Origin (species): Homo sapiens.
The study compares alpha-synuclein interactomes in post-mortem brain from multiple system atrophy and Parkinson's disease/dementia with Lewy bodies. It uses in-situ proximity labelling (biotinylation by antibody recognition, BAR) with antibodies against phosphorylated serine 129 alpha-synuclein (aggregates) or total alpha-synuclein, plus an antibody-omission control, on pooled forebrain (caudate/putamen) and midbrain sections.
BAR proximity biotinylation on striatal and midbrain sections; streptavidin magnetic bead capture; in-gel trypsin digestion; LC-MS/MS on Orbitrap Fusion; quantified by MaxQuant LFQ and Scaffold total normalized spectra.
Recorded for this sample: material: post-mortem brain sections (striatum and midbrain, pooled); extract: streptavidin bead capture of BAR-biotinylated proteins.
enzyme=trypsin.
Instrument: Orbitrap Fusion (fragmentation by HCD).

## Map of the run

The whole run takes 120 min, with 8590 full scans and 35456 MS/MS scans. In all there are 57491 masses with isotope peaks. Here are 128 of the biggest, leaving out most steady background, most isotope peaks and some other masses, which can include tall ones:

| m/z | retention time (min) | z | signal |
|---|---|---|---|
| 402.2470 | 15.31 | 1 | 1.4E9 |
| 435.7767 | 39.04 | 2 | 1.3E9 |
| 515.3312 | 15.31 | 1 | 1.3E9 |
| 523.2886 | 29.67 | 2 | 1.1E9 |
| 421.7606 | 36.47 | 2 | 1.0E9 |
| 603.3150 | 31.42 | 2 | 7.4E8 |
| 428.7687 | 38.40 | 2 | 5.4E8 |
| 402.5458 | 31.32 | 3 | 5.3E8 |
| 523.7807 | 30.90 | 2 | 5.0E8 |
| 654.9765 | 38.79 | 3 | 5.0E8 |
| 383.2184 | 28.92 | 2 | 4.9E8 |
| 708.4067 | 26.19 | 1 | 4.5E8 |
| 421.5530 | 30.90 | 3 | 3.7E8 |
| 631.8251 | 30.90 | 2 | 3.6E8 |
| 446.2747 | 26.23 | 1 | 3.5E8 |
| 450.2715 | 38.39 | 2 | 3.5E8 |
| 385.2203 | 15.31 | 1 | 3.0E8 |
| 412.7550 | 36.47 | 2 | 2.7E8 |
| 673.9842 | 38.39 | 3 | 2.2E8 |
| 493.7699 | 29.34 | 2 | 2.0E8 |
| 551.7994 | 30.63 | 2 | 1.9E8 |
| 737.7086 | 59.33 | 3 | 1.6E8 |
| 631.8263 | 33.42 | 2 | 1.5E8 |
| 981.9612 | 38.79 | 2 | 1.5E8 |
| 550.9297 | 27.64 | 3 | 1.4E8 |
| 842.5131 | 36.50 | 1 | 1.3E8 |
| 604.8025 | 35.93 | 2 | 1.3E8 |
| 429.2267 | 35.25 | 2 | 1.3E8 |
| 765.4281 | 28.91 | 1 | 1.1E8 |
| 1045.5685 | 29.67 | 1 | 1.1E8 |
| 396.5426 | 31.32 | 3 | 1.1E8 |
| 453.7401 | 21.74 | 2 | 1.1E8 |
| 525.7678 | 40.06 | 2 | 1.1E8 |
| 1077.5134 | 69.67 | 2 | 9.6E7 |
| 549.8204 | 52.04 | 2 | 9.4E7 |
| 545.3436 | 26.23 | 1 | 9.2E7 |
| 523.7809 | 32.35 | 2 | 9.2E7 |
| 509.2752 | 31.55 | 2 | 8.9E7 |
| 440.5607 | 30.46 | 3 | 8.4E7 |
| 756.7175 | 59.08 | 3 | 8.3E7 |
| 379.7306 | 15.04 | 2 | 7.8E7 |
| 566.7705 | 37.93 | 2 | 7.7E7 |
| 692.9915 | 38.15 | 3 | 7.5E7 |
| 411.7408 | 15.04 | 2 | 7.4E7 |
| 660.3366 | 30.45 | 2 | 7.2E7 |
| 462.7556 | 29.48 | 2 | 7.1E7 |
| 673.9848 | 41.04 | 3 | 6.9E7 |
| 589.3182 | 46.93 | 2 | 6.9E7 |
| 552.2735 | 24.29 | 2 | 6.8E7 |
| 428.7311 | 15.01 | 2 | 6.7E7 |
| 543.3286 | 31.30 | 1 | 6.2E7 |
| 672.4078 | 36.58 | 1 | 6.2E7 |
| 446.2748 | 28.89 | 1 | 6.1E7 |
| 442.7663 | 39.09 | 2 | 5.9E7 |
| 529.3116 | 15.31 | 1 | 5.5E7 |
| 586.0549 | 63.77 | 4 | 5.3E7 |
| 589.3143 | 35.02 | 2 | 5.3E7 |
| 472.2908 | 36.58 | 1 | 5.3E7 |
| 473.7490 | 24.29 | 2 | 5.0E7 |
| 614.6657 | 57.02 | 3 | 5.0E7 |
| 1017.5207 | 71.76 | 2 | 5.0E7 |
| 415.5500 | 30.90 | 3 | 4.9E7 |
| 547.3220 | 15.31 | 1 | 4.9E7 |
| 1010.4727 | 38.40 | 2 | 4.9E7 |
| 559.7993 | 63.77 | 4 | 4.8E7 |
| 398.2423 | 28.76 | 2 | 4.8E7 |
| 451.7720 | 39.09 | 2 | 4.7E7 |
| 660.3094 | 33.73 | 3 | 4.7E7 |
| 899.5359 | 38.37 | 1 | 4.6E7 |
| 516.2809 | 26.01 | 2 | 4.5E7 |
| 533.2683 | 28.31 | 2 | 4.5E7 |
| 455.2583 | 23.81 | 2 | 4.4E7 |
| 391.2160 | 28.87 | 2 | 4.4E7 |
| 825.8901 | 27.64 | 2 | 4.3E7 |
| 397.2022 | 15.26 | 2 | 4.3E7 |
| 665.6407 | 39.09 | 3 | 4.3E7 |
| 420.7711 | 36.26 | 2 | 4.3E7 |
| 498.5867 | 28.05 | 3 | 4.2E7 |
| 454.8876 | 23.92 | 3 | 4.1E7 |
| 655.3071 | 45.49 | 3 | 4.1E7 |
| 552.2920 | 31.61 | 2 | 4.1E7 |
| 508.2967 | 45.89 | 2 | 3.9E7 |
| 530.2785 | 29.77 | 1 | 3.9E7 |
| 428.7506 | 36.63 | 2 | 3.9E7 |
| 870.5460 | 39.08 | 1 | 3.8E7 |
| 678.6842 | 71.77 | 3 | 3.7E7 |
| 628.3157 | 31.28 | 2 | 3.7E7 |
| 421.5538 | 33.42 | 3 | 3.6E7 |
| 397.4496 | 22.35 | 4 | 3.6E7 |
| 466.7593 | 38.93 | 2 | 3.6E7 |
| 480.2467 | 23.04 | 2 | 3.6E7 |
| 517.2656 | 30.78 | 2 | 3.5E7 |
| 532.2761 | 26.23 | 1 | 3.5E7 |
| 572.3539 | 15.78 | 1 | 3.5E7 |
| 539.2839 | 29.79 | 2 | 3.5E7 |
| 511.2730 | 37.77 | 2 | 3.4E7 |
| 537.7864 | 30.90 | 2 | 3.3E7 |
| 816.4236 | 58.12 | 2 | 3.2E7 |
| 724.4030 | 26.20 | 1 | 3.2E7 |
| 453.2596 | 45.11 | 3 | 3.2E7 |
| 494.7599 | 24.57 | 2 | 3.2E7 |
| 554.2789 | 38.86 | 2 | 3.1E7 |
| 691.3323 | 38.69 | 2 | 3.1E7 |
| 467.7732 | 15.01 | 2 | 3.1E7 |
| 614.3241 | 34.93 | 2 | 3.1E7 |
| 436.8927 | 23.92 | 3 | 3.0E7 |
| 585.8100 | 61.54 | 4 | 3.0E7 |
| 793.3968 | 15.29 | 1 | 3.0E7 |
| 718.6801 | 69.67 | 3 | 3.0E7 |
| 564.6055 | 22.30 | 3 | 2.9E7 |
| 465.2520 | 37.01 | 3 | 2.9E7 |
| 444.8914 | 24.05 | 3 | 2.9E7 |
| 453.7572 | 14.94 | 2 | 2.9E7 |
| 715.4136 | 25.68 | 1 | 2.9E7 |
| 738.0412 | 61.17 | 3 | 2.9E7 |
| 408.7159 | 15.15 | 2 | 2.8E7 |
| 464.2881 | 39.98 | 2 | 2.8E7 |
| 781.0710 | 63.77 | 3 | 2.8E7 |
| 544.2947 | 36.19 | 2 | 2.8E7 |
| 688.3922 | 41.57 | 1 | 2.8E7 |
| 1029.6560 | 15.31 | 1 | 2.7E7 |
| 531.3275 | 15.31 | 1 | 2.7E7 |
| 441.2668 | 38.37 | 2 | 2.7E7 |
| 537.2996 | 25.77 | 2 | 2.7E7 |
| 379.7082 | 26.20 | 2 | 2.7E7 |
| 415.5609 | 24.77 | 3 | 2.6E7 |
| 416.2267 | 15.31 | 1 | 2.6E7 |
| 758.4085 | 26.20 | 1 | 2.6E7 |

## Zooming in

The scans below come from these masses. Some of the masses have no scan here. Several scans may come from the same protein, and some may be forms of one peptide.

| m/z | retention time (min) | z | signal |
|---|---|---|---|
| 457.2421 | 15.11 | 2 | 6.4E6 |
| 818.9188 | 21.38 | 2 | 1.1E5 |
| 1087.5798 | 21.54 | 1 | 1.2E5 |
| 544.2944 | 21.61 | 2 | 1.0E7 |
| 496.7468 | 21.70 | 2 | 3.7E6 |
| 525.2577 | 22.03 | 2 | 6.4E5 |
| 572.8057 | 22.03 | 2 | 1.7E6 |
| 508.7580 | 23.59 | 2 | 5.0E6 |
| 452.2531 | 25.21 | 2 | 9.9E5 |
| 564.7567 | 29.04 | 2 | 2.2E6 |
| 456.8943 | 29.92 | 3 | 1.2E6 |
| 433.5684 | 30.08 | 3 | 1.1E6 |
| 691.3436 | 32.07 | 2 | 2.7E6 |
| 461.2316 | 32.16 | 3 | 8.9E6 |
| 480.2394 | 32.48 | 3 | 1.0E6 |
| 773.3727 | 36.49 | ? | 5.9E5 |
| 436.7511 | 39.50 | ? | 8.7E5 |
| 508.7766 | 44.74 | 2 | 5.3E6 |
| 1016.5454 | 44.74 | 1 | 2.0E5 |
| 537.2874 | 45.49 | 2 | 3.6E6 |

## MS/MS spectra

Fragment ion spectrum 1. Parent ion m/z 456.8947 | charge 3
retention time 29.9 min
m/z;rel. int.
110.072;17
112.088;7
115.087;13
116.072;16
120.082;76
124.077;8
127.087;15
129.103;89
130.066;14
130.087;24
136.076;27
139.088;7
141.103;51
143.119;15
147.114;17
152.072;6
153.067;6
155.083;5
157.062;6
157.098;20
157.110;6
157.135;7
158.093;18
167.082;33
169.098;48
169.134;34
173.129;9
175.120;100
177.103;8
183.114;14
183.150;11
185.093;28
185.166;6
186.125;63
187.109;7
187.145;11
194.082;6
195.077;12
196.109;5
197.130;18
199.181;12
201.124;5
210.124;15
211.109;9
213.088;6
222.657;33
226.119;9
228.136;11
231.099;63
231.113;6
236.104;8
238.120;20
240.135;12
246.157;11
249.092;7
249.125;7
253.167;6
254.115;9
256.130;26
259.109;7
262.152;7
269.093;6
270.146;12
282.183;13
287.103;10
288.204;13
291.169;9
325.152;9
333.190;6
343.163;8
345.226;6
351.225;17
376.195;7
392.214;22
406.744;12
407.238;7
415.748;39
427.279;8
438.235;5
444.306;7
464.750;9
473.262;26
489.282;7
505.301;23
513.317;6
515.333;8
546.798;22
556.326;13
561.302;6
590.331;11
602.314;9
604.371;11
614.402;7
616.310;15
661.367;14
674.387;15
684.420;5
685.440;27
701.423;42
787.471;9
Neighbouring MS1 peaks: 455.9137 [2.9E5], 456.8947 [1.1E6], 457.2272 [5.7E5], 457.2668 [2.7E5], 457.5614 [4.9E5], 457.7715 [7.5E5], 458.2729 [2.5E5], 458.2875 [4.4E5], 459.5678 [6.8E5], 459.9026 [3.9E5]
Best match: M(ox)EFDEKELRR
Certainty: 0.99
Protein: Dynamin-1 (DNM1, Q05193)
Annotation: 112.088 = imm. R-NH3; 120.082 = imm. F; 157.110 = y1-H2O; 158.093 = y1-NH3; 175.120 = y1; 213.088 = b2-CH4SO; 222.657 = y3++; 249.092 = a2; 351.225 = y5++; 406.744 = y6-H2O++; 407.238 = y6-NH3++; 415.748 = y6++; 427.279 = y3-NH3; 444.306 = y3; 464.750 = y7-NH3++; 473.262 = y7++; 546.798 = y8++; 556.326 = y4-NH3; 602.314 = y9-H2O++; 684.420 = y5-NH3
Another precursor seems to contribute: VQAVVAVAR (2+, m/z 456.79): 228.136 = b2; 246.157 = y2; 345.226 = y3; 515.333 = y5; 614.402 = y6; 685.440 = y7

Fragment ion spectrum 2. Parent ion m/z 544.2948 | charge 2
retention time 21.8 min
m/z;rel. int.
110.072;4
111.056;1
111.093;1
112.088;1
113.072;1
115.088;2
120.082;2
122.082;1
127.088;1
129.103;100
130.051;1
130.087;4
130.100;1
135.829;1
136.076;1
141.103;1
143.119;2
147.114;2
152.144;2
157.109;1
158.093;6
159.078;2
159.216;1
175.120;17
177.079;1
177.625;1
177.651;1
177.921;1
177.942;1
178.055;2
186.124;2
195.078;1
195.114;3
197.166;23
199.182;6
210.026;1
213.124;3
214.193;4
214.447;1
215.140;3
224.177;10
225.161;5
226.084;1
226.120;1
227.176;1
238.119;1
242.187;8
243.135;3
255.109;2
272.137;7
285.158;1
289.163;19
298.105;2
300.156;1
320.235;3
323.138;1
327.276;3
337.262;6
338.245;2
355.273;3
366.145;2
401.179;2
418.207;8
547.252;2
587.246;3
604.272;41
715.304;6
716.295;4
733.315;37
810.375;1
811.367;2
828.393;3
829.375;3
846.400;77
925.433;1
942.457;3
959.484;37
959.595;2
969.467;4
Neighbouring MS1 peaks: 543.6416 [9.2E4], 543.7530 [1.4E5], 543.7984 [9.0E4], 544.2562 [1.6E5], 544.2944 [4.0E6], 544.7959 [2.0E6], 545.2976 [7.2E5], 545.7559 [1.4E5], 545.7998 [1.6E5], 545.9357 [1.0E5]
Best match: KLLEGEENR
Certainty: 0.99
Protein: Glial fibrillary acidic protein (GFAP, P14136)
Annotation: 112.088 = imm. R-NH3; 157.109 = y1-H2O; 158.093 = y1-NH3; 175.120 = y1; 199.182 = internal-LL-CO; 214.193 = a2; 215.140 = internal-LE-CO; 224.177 = b2-H2O; 225.161 = b2-NH3; 227.176 = internal-LL; 242.187 = b2; 243.135 = internal-LE; 272.137 = y2-NH3; 289.163 = y2; 300.156 = internal-LEG; 327.276 = a3; 337.262 = b3-H2O; 338.245 = b3-NH3; 355.273 = b3; 401.179 = y3-NH3; 418.207 = y3; 547.252 = y4; 587.246 = y5-NH3; 604.272 = y5; 715.304 = y6-H2O; 716.295 = y6-NH3; 733.315 = y6; 828.393 = y7-H2O; 829.375 = y7-NH3; 846.400 = y7; 942.457 = y8-NH3; 959.484 = y8

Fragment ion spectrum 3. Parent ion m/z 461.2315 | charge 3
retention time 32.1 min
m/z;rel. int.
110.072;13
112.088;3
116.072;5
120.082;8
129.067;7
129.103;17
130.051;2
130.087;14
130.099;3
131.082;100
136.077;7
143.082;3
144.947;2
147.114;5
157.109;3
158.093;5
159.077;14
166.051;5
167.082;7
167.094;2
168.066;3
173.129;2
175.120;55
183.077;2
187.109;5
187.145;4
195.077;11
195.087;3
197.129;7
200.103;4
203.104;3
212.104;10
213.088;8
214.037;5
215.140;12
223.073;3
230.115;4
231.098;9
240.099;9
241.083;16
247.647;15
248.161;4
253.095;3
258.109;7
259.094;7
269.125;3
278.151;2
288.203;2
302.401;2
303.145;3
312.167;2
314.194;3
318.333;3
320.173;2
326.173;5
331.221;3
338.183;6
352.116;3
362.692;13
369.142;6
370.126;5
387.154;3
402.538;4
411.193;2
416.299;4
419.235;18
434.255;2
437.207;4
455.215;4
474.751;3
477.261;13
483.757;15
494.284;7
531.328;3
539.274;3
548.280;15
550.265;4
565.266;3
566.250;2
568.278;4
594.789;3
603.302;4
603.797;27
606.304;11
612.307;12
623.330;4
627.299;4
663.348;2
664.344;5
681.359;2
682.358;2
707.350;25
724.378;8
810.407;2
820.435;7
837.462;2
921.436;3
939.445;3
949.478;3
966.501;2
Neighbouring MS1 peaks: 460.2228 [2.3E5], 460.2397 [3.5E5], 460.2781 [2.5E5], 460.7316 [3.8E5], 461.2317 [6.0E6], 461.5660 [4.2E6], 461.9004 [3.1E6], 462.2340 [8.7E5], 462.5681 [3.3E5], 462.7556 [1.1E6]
Best match: SAQEEITEYRR
Certainty: 0.99
Protein: Neurofilament heavy polypeptide (NEFH, P12036)
Annotation: 112.088 = imm. R-NH3; 131.082 = a2; 136.077 = imm. Y; 157.109 = y1-H2O; 158.093 = y1-NH3; 159.077 = b2; 175.120 = y1; 187.145 = internal-IT-CO; 197.129 = internal-IT-H2O; 200.103 = internal-AQ; 203.104 = internal-TE-CO; 213.088 = internal-TE-H2O; 215.140 = internal-IT; 230.115 = internal-QE-CO; 231.098 = internal-TE; 240.099 = internal-QE-H2O; 241.083 = internal-EE-H2O; 247.647 = y3++; 258.109 = internal-QE; 259.094 = internal-EE; 269.125 = b3-H2O; 312.167 = y4++; 314.194 = y2-NH3; 320.173 = internal-YR; 331.221 = y2; 362.692 = y5++; 369.142 = internal-QEE-H2O; 387.154 = internal-QEE; 419.235 = y6++; 474.751 = y7-H2O++; 477.261 = y3-NH3; 483.757 = y7++; 494.284 = y3; 539.274 = y8-H2O++; 548.280 = y8++; 550.265 = internal-TEYR; 603.302 = y9-H2O++; 603.797 = y9-NH3++; 606.304 = y4-NH3; 612.307 = y9++; 623.330 = y4; 707.350 = y5-NH3; 724.378 = y5; 820.435 = y6-NH3; 837.462 = y6; 949.478 = y7-NH3; 966.501 = y7

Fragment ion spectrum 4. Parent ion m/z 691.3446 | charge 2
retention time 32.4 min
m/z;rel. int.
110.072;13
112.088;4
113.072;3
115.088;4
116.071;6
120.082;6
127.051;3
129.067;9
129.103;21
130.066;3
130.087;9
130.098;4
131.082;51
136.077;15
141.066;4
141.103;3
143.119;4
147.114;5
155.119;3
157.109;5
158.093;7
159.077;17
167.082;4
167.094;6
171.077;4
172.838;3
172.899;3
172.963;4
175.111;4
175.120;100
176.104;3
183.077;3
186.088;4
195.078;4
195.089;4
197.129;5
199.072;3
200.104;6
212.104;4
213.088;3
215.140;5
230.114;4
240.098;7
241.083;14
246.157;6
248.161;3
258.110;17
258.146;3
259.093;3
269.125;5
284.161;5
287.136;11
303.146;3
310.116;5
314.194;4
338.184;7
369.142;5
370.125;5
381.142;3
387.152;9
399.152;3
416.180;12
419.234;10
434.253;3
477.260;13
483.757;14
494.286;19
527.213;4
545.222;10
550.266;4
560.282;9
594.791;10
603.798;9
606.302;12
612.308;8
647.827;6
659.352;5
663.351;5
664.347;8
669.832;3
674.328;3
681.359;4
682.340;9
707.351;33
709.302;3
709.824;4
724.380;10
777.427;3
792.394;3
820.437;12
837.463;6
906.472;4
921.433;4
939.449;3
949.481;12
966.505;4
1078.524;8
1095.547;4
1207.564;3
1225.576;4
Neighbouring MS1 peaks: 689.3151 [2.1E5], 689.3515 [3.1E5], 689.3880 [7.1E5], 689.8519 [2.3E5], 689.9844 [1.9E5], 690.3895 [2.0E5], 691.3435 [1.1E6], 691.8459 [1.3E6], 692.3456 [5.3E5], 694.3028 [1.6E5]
Same neutral mass as scan 3, at another charge and at about the same time. The peaks in common include scan 3's y1, y3, y5, y6, y6++, y7, y7++ and y9++.
Best match: SAQEEITEYRR
Certainty: 0.99
Protein: Neurofilament heavy polypeptide (NEFH, P12036)
Annotation: 112.088 = imm. R-NH3; 131.082 = a2; 136.077 = imm. Y; 141.066 = b2-H2O; 157.109 = y1-H2O; 158.093 = y1-NH3; 159.077 = b2; 175.120 = y1; 197.129 = internal-IT-H2O; 200.104 = internal-AQ; 215.140 = internal-IT; 230.114 = internal-QE-CO; 240.098 = internal-QE-H2O; 241.083 = internal-EE-H2O; 258.110 = internal-QE; 259.093 = internal-EE; 269.125 = b3-H2O; 287.136 = b3; 314.194 = y2-NH3; 369.142 = internal-QEE-H2O; 387.152 = internal-QEE; 399.152 = b4-NH3; 416.180 = b4; 419.234 = y6++; 477.260 = y3-NH3; 483.757 = y7++; 494.286 = y3; 527.213 = b5-H2O; 545.222 = b5; 550.266 = internal-TEYR; 603.798 = y9-NH3++; 606.302 = y4-NH3; 612.308 = y9++; 647.827 = y10++; 682.340 = parent-H2O++; 707.351 = y5-NH3; 724.380 = y5; 820.437 = y6-NH3; 837.463 = y6; 949.481 = y7-NH3; 966.505 = y7; 1078.524 = y8-NH3; 1095.547 = y8; 1207.564 = b10

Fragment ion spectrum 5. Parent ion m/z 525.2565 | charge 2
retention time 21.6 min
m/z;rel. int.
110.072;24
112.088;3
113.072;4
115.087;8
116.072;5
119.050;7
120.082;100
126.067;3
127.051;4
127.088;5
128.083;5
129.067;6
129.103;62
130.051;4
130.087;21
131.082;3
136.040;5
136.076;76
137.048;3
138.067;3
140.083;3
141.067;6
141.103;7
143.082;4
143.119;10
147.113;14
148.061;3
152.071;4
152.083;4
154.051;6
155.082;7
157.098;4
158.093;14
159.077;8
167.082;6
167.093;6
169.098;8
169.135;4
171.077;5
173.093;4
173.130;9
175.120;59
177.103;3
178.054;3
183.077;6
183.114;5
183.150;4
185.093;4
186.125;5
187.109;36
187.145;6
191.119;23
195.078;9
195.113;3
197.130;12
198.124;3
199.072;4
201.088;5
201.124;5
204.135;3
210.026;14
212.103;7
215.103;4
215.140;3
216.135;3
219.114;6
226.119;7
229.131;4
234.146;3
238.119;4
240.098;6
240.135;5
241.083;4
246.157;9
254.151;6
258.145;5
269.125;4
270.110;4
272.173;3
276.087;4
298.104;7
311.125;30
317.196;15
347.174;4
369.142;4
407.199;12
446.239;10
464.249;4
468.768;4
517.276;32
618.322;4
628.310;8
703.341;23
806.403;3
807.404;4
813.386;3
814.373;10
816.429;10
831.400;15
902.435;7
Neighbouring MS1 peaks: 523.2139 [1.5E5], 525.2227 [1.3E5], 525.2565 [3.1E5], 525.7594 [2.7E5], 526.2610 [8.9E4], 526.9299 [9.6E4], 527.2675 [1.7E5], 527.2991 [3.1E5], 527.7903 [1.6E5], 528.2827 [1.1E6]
Best match: FAQE(cam)AEAAR
Certainty: 0.90
Protein: Neurofilament heavy polypeptide (NEFH, P12036)
Annotation: 112.088 = imm. R-NH3; 120.082 = imm. F; 158.093 = y1-NH3; 175.120 = y1; 191.119 = a2; 219.114 = b2; 229.131 = y2-NH3; 246.157 = y2; 317.196 = y3; 347.174 = b3; 407.199 = y7-H2O++; 446.239 = y4; 517.276 = y5; 703.341 = y6; 813.386 = y7-H2O; 814.373 = y7-NH3; 831.400 = y7; 902.435 = y8

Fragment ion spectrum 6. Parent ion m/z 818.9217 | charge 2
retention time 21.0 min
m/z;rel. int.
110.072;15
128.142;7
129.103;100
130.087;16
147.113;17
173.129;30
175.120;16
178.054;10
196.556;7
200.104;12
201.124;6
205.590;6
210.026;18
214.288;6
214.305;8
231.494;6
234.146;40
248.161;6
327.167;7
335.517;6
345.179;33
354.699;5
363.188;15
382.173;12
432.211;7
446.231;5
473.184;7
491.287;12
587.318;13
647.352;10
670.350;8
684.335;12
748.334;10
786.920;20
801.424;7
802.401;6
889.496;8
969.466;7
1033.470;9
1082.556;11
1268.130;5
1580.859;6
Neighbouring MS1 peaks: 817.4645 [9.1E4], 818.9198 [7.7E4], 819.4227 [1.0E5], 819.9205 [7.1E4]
Best match: TVEM(ox)RDGEVIKESK
Certainty: 0.99
Protein: Glial fibrillary acidic protein (GFAP, P14136)
Annotation: 129.103 = y1-H2O; 130.087 = y1-NH3; 147.113 = y1; 173.129 = a2; 201.124 = b2; 234.146 = y2; 345.179 = y3-H2O; 363.188 = y3; 491.287 = y4; 684.335 = b6-CH4SO; 748.334 = b6; 786.920 = parent-CH4SO++; 889.496 = y8; 969.466 = b9-CH4SO; 1033.470 = b9; 1082.556 = b10-CH4SO

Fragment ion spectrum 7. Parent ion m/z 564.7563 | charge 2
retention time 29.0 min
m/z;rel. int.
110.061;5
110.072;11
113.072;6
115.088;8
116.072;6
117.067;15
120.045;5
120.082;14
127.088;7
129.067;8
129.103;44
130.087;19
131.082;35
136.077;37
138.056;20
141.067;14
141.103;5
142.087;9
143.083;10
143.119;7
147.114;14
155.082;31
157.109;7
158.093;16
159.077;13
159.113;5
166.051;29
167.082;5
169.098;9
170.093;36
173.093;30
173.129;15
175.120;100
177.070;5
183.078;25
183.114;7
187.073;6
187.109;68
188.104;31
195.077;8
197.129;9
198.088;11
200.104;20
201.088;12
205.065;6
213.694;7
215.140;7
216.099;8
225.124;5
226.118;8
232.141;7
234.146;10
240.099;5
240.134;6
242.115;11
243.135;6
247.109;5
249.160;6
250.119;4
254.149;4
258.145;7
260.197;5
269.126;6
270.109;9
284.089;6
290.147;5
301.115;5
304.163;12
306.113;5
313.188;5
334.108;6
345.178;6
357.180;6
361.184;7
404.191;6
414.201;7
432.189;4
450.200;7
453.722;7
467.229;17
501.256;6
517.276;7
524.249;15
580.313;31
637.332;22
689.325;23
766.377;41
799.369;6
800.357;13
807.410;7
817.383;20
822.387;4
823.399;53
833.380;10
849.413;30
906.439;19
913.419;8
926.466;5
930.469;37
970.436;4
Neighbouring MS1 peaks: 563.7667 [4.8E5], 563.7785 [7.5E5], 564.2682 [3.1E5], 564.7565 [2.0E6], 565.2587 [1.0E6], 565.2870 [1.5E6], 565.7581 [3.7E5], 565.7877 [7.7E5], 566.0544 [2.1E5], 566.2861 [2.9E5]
Best match: SAM(ox)GE(cam)LYER
Certainty: 0.65
Other possibilities: SAM(ox)GELYE(cam)R, probability 0.05
Protein: Neurofilament heavy polypeptide (NEFH, P12036), if the peptide is right
Annotation for the first candidate: 131.082 = a2; 136.077 = imm. Y; 141.067 = b2-H2O; 157.109 = y1-H2O; 158.093 = y1-NH3; 159.077 = b2; 175.120 = y1; 242.115 = b3-CH4SO; 304.163 = y2; 306.113 = b3; 357.180 = internal-GE(cam)L; 450.200 = y3-NH3; 467.229 = y3; 580.313 = y4; 766.377 = y5; 823.399 = y6; 906.439 = y7-CH4SO; 970.436 = y7

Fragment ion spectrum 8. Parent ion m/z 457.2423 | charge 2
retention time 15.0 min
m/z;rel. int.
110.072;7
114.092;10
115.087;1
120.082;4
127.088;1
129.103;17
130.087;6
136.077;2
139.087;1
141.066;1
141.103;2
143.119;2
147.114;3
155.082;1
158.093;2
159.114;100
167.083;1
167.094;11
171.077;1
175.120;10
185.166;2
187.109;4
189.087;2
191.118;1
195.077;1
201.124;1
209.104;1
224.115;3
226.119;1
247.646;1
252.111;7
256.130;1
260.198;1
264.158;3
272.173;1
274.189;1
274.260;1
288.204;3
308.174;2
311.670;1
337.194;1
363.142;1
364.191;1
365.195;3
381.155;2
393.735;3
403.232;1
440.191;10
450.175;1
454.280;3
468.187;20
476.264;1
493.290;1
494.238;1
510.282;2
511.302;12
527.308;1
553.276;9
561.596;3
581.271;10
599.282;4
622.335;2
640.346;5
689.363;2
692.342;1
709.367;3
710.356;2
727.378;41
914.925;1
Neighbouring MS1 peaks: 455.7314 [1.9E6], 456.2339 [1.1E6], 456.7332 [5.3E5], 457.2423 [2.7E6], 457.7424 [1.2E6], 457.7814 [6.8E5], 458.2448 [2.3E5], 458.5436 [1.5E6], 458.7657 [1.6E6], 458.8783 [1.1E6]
Best match: SVSEGH(cam)LK
Certainty: 0.75
Protein: Glial fibrillary acidic protein (GFAP, P14136), if the peptide is right
Annotation: 110.072 = imm. H; 129.103 = y1-H2O; 130.087 = y1-NH3; 147.114 = y1; 159.114 = a2; 187.109 = b2; 224.115 = internal-GH(cam)-CO; 252.111 = internal-GH(cam); 256.130 = b3-H2O; 260.198 = y2; 308.174 = internal-H(cam)L; 311.670 = y5-H2O++; 363.142 = internal-EGH(cam)-H2O; 364.191 = y6++; 365.195 = internal-GH(cam)L; 381.155 = internal-EGH(cam); 454.280 = y3; 468.187 = internal-SEGH(cam); 493.290 = y4-H2O; 494.238 = internal-EGH(cam)L; 511.302 = y4; 622.335 = y5-H2O; 640.346 = y5; 709.367 = y6-H2O; 710.356 = y6-NH3; 727.378 = y6

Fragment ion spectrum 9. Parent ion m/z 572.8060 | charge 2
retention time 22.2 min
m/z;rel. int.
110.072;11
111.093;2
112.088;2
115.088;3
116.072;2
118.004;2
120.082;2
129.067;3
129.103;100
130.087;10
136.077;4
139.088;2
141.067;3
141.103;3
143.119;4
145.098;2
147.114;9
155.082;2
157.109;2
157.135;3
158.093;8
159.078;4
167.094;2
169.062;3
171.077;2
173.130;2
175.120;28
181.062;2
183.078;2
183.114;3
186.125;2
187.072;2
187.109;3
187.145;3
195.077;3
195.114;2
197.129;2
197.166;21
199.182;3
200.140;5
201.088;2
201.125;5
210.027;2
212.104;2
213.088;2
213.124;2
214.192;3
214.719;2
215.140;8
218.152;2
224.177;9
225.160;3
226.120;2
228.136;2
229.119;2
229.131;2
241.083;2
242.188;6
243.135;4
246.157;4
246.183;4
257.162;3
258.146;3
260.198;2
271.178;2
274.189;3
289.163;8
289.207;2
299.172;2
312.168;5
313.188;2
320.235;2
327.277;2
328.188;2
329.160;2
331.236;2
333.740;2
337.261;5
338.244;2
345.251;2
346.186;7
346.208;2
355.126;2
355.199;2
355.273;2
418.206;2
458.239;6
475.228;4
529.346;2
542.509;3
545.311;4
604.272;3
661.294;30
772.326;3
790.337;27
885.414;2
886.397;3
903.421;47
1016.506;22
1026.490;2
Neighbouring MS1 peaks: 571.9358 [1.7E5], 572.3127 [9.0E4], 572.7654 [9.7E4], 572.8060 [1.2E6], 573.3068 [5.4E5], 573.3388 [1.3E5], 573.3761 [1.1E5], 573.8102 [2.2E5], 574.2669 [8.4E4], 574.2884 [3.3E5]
Best match: KLLEGEE(cam)NR
Certainty: 0.45
Other possibilities: KLLEGE(cam)ENR, probability 0.15
Protein: Glial fibrillary acidic protein (GFAP, P14136), if the peptide is right
Annotation for the first candidate: 112.088 = imm. R-NH3; 157.109 = y1-H2O; 158.093 = y1-NH3; 175.120 = y1; 214.192 = a2; 224.177 = b2-H2O; 225.160 = b2-NH3; 242.188 = b2; 289.163 = y2; 327.277 = a3; 337.261 = b3-H2O; 338.244 = b3-NH3; 355.273 = b3; 475.228 = y3; 604.272 = y4; 661.294 = y5; 772.326 = y6-H2O; 790.337 = y6; 885.414 = y7-H2O; 886.397 = y7-NH3; 903.421 = y7; 1016.506 = y8

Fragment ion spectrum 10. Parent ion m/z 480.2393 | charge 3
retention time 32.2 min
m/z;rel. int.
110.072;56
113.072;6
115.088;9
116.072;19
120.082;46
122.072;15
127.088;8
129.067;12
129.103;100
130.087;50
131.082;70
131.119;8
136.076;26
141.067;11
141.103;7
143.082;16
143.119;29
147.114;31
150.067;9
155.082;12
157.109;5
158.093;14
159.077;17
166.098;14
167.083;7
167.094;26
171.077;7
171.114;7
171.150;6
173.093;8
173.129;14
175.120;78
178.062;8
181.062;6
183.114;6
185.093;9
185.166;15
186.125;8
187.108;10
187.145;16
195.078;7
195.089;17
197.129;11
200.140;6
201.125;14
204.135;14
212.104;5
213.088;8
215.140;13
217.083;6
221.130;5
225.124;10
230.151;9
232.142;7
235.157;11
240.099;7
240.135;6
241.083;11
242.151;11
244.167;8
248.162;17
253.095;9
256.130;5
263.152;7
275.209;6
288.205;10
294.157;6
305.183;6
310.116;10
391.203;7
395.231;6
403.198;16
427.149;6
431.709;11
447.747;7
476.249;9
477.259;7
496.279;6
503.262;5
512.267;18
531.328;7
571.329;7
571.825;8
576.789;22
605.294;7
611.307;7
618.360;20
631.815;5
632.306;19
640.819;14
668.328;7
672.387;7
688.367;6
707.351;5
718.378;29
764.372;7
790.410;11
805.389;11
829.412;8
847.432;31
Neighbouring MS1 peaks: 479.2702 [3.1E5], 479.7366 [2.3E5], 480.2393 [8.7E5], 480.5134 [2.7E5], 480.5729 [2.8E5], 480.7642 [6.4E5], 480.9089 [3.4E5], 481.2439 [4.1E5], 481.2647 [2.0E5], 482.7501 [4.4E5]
Relative to scan 4, this peptide measures about 57.02 Da heavier. Recurring here: scan 4's b2 and y1. Shifted by that mass, divided by the ion's charge: scan 4's y6++ to 447.747, y7++ to 512.267, y9++ to 640.819.
Best match: SAQEEITE(cam)YRR
Certainty: 0.70
Protein: Neurofilament heavy polypeptide (NEFH, P12036), if the peptide is right
Annotation: 131.082 = a2; 136.076 = imm. Y; 141.067 = b2-H2O; 157.109 = y1-H2O; 158.093 = y1-NH3; 159.077 = b2; 175.120 = y1; 391.203 = y5++; 447.747 = y6++; 477.259 = y3-NH3; 503.262 = y7-H2O++; 512.267 = y7++; 576.789 = y8++; 631.815 = y9-H2O++; 632.306 = y9-NH3++; 640.819 = y9++; 764.372 = y5-NH3

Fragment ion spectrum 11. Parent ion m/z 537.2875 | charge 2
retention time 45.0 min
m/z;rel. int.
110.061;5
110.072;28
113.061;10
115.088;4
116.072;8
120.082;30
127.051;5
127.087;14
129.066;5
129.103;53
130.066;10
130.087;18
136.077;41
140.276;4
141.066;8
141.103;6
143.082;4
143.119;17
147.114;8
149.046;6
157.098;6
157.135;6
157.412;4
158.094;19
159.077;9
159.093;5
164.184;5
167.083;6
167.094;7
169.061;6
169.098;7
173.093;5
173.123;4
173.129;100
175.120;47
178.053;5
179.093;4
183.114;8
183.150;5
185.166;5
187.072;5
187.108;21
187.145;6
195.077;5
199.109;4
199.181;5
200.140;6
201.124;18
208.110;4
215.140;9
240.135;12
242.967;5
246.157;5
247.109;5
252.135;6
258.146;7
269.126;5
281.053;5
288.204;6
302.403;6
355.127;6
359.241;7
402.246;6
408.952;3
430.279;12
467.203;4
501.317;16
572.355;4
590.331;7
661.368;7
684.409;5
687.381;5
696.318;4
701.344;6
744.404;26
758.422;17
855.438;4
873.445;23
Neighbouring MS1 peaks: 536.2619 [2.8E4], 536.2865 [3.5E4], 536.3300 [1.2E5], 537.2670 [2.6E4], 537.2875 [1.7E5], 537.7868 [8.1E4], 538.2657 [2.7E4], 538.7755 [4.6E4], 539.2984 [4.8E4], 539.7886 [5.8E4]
Best match: SLEGE(cam)AAALR
Certainty: 0.75
Protein: Neurofilament heavy polypeptide (NEFH, P12036), if the peptide is right
Annotation: 158.094 = y1-NH3; 173.129 = a2; 175.120 = y1; 183.114 = b2-H2O; 201.124 = b2; 288.204 = y2; 359.241 = y3; 430.279 = y4; 501.317 = y5; 687.381 = y6; 744.404 = y7; 855.438 = y8-H2O; 873.445 = y8

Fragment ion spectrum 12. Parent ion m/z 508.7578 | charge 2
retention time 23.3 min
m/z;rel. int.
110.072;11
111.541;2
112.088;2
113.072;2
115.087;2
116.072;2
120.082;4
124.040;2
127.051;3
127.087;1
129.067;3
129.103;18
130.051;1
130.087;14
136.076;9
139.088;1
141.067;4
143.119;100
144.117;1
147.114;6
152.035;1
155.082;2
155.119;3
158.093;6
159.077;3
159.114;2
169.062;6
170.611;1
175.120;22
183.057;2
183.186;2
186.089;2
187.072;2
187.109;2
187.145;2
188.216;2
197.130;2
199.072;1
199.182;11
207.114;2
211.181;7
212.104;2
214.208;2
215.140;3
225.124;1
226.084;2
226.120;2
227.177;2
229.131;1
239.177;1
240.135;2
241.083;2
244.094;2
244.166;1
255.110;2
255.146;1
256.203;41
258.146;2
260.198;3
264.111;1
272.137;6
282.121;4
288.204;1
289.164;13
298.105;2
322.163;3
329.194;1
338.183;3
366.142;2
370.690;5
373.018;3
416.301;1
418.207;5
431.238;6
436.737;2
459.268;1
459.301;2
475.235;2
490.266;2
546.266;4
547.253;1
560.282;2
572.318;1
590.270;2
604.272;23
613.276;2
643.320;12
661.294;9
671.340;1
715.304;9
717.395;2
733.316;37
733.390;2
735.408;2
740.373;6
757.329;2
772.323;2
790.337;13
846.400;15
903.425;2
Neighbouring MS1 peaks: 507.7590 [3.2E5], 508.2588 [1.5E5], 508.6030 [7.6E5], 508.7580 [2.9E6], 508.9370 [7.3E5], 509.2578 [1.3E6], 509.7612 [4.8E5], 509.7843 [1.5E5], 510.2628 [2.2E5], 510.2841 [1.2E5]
Compared with scan 2, the neutral mass is about 71.07 Da lighter. Recurring here: scan 2's y1, y2, y3, y4, y5, y6 and y7.
Best match: (cam)-LLEGEENR
Certainty: 0.65
Protein: Glial fibrillary acidic protein (GFAP, P14136), if the peptide is right
Annotation: 112.088 = imm. R-NH3; 143.119 = a1; 158.093 = y1-NH3; 159.077 = internal-EG-CO; 169.062 = internal-EG-H2O; 175.120 = y1; 187.072 = internal-EG; 226.084 = internal-EN-H2O; 244.094 = internal-EN; 256.203 = a2; 272.137 = y2-NH3; 289.164 = y2; 418.207 = y3; 547.253 = y4; 604.272 = y5; 715.304 = y6-H2O; 733.316 = y6; 846.400 = y7

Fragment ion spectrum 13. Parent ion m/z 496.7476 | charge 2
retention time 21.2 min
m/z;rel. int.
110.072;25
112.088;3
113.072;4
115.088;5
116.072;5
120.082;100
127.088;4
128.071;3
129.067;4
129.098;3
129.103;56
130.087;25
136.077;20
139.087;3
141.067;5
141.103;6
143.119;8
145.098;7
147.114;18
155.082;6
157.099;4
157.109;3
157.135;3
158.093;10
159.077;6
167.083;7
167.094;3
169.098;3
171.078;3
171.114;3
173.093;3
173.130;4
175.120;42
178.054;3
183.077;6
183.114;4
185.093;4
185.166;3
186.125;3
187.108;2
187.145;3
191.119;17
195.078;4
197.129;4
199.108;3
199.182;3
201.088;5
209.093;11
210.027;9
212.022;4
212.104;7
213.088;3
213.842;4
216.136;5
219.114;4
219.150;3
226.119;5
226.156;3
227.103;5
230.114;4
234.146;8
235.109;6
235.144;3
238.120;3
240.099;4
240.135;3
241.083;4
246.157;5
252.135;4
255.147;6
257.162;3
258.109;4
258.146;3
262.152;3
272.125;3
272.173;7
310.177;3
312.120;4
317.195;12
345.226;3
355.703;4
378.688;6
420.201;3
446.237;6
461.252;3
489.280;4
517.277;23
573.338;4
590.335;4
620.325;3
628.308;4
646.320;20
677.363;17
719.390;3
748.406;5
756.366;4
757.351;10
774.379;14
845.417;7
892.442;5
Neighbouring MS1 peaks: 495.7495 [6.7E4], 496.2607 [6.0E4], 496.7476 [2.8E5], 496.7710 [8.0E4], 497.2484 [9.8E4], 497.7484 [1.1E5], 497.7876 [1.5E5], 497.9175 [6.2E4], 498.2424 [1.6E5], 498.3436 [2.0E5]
Relative to scan 5, the neutral mass is about 57.02 Da lighter. Recurring here: scan 5's b2, y1, y2, y3, y4 and y5. Shifted by that mass: scan 5's y6 to 646.320, y7 to 774.379, y8 to 845.417.
Best match: FAQEAEAAR
Certainty: 0.99
Protein: Neurofilament heavy polypeptide (NEFH, P12036)
Annotation: 112.088 = imm. R-NH3; 120.082 = imm. F; 157.109 = y1-H2O; 158.093 = y1-NH3; 175.120 = y1; 191.119 = a2; 219.114 = b2; 246.157 = y2; 272.125 = internal-AEA; 317.195 = y3; 378.688 = y7-H2O++; 446.237 = y4; 517.277 = y5; 628.308 = y6-H2O; 646.320 = y6; 756.366 = y7-H2O; 757.351 = y7-NH3; 774.379 = y7; 845.417 = y8

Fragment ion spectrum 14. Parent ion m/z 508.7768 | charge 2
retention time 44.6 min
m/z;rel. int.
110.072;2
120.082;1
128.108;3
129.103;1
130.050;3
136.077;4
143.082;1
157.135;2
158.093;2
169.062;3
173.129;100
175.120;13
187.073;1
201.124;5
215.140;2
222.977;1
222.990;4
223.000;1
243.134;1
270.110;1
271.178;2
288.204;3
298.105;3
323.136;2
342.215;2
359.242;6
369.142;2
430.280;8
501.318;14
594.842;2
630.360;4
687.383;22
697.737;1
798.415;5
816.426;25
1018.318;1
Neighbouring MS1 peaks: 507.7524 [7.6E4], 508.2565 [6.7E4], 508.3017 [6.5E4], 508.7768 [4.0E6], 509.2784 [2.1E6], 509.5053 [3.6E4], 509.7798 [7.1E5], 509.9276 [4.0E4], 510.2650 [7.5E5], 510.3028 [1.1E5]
Best match: SLEGEAAALR
Certainty: 0.99
Protein: Neurofilament heavy polypeptide (NEFH, P12036)
Annotation: 143.082 = internal-AA; 158.093 = y1-NH3; 169.062 = internal-EG-H2O; 173.129 = a2; 175.120 = y1; 187.073 = internal-EG; 201.124 = b2; 215.140 = internal-LE-CO; 243.134 = internal-LE; 271.178 = y2-NH3; 288.204 = y2; 342.215 = y3-NH3; 359.242 = y3; 430.280 = y4; 501.318 = y5; 630.360 = y6; 687.383 = y7; 798.415 = y8-H2O; 816.426 = y8

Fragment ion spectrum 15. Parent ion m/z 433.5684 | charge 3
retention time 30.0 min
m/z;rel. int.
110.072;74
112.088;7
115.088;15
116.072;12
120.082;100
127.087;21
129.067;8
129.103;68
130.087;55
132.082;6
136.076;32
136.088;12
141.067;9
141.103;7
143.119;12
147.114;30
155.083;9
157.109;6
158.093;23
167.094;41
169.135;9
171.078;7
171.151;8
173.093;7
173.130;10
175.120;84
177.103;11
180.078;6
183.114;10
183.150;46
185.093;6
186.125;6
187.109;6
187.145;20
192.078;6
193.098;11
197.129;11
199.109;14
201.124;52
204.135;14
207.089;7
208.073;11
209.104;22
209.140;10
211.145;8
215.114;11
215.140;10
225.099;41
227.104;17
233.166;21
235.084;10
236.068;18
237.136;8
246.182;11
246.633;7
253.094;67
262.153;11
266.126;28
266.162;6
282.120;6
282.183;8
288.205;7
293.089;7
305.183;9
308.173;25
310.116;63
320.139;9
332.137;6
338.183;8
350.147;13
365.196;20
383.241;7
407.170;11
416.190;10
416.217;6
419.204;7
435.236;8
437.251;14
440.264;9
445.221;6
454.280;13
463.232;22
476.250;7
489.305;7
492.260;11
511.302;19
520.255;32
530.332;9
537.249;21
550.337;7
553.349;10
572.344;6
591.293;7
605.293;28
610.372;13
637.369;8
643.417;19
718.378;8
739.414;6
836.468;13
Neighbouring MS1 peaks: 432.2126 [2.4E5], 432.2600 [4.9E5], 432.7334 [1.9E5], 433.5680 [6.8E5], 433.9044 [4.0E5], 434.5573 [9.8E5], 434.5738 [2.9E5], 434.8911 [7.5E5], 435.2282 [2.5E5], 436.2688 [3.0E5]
Best match: DHPLPE(cam)VAHVK
Certainty: 0.35
Other possibilities: DHPLPEVAH(cam)VK, probability 0.35
Protein: Cytochrome c oxidase subunit 4 isoform 1, mitochondrial (COX4I1, P13073), if the peptide is right
Annotation for the first candidate: 110.072 = imm. H; 129.103 = y1-H2O; 130.087 = y1-NH3; 147.114 = y1; 225.099 = a2; 235.084 = b2-H2O; 246.182 = y2; 253.094 = b2; 308.173 = internal-VAH; 332.137 = b3-H2O; 350.147 = b3; 383.241 = y3; 435.236 = a4; 437.251 = y4-NH3; 445.221 = b4-H2O; 454.280 = y4; 463.232 = b4; 553.349 = y5; 591.293 = internal-PE(cam)VAH; 739.414 = y6; 836.468 = y7

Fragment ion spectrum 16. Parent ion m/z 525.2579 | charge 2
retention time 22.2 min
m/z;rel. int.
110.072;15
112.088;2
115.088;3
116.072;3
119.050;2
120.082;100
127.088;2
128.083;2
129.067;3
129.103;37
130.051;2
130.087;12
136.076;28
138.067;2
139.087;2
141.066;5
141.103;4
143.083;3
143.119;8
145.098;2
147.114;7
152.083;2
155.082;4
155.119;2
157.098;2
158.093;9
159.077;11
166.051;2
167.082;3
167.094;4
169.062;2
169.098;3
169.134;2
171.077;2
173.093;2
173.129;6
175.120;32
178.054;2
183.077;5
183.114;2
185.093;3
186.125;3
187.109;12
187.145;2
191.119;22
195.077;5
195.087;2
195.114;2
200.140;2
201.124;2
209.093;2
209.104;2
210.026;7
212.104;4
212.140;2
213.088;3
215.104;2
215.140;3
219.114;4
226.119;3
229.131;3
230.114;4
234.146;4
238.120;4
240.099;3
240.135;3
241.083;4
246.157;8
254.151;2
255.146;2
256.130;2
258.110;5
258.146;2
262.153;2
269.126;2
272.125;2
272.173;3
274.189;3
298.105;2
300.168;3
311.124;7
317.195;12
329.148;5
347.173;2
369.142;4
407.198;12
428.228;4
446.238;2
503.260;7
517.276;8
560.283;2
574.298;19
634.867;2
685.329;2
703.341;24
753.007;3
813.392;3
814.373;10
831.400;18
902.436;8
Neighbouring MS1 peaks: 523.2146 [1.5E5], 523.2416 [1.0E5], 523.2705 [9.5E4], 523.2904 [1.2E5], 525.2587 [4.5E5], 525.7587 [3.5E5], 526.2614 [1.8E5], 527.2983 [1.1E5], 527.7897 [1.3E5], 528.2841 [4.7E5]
Best match: FAQEAE(cam)AAR
Certainty: 0.35
Other possibilities: FAQE(cam)AEAAR, probability 0.35
Protein: Neurofilament heavy polypeptide (NEFH, P12036), if the peptide is right
Annotation for the first candidate: 112.088 = imm. R-NH3; 115.088 = internal-AA-CO; 120.082 = imm. F; 143.083 = internal-AA; 158.093 = y1-NH3; 175.120 = y1; 191.119 = a2; 219.114 = b2; 229.131 = y2-NH3; 230.114 = internal-QE-CO; 240.099 = internal-QE-H2O; 246.157 = y2; 258.110 = internal-QE; 300.168 = y3-NH3; 317.195 = y3; 329.148 = internal-AQE; 347.173 = b3; 407.198 = y7-H2O++; 503.260 = y4; 574.298 = y5; 685.329 = y6-H2O; 703.341 = y6; 813.392 = y7-H2O; 814.373 = y7-NH3; 831.400 = y7; 902.436 = y8

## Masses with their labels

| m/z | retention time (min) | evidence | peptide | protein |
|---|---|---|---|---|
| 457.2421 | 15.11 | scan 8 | SVSEGH(cam)LK (uncertain) | GFAP, if the peptide is right |
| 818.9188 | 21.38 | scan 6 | TVEM(ox)RDGEVIKESK | GFAP |
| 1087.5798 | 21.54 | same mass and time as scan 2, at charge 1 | KLLEGEENR | GFAP |
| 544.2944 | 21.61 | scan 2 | KLLEGEENR | GFAP |
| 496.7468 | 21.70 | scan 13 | FAQEAEAAR | NEFH |
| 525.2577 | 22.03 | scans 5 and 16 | FAQE(cam)AEAAR | NEFH |
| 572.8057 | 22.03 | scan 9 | KLLEGEE(cam)NR (only a guess) | GFAP, if the peptide is right |
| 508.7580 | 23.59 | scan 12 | (cam)-LLEGEENR (uncertain) | GFAP, if the peptide is right |
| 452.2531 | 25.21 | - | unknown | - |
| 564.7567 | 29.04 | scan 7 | SAM(ox)GE(cam)LYER (uncertain) | NEFH, if the peptide is right |
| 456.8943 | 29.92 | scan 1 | M(ox)EFDEKELRR | DNM1 |
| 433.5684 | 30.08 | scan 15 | DHPLPE(cam)VAHVK (only a guess) | COX4I1, if the peptide is right |
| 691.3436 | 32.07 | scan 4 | SAQEEITEYRR | NEFH |
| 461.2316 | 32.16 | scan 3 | SAQEEITEYRR | NEFH |
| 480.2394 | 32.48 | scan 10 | SAQEEITE(cam)YRR (uncertain) | NEFH, if the peptide is right |
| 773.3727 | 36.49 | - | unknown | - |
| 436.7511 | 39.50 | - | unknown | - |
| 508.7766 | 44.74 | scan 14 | SLEGEAAALR | NEFH |
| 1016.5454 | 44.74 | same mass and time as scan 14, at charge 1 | SLEGEAAALR | NEFH |
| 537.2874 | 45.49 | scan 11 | SLEGE(cam)AAALR (uncertain) | NEFH, if the peptide is right |

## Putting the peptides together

- Scans 2 and 6: 2 peptides of Glial fibrillary acidic protein (GFAP, P14136). These scans cover residues 368-376 and 412-425 of its 432 residues. Scans 8, 9 and 12 may belong here too.
- Scans 3, 4, 5, 13 and 14: 3 peptides of Neurofilament heavy polypeptide (NEFH, P12036). These scans cover residues 124-133, 205-213 and 313-323 of its 1020 residues. Scans 7, 10, 11 and 16 may belong here too.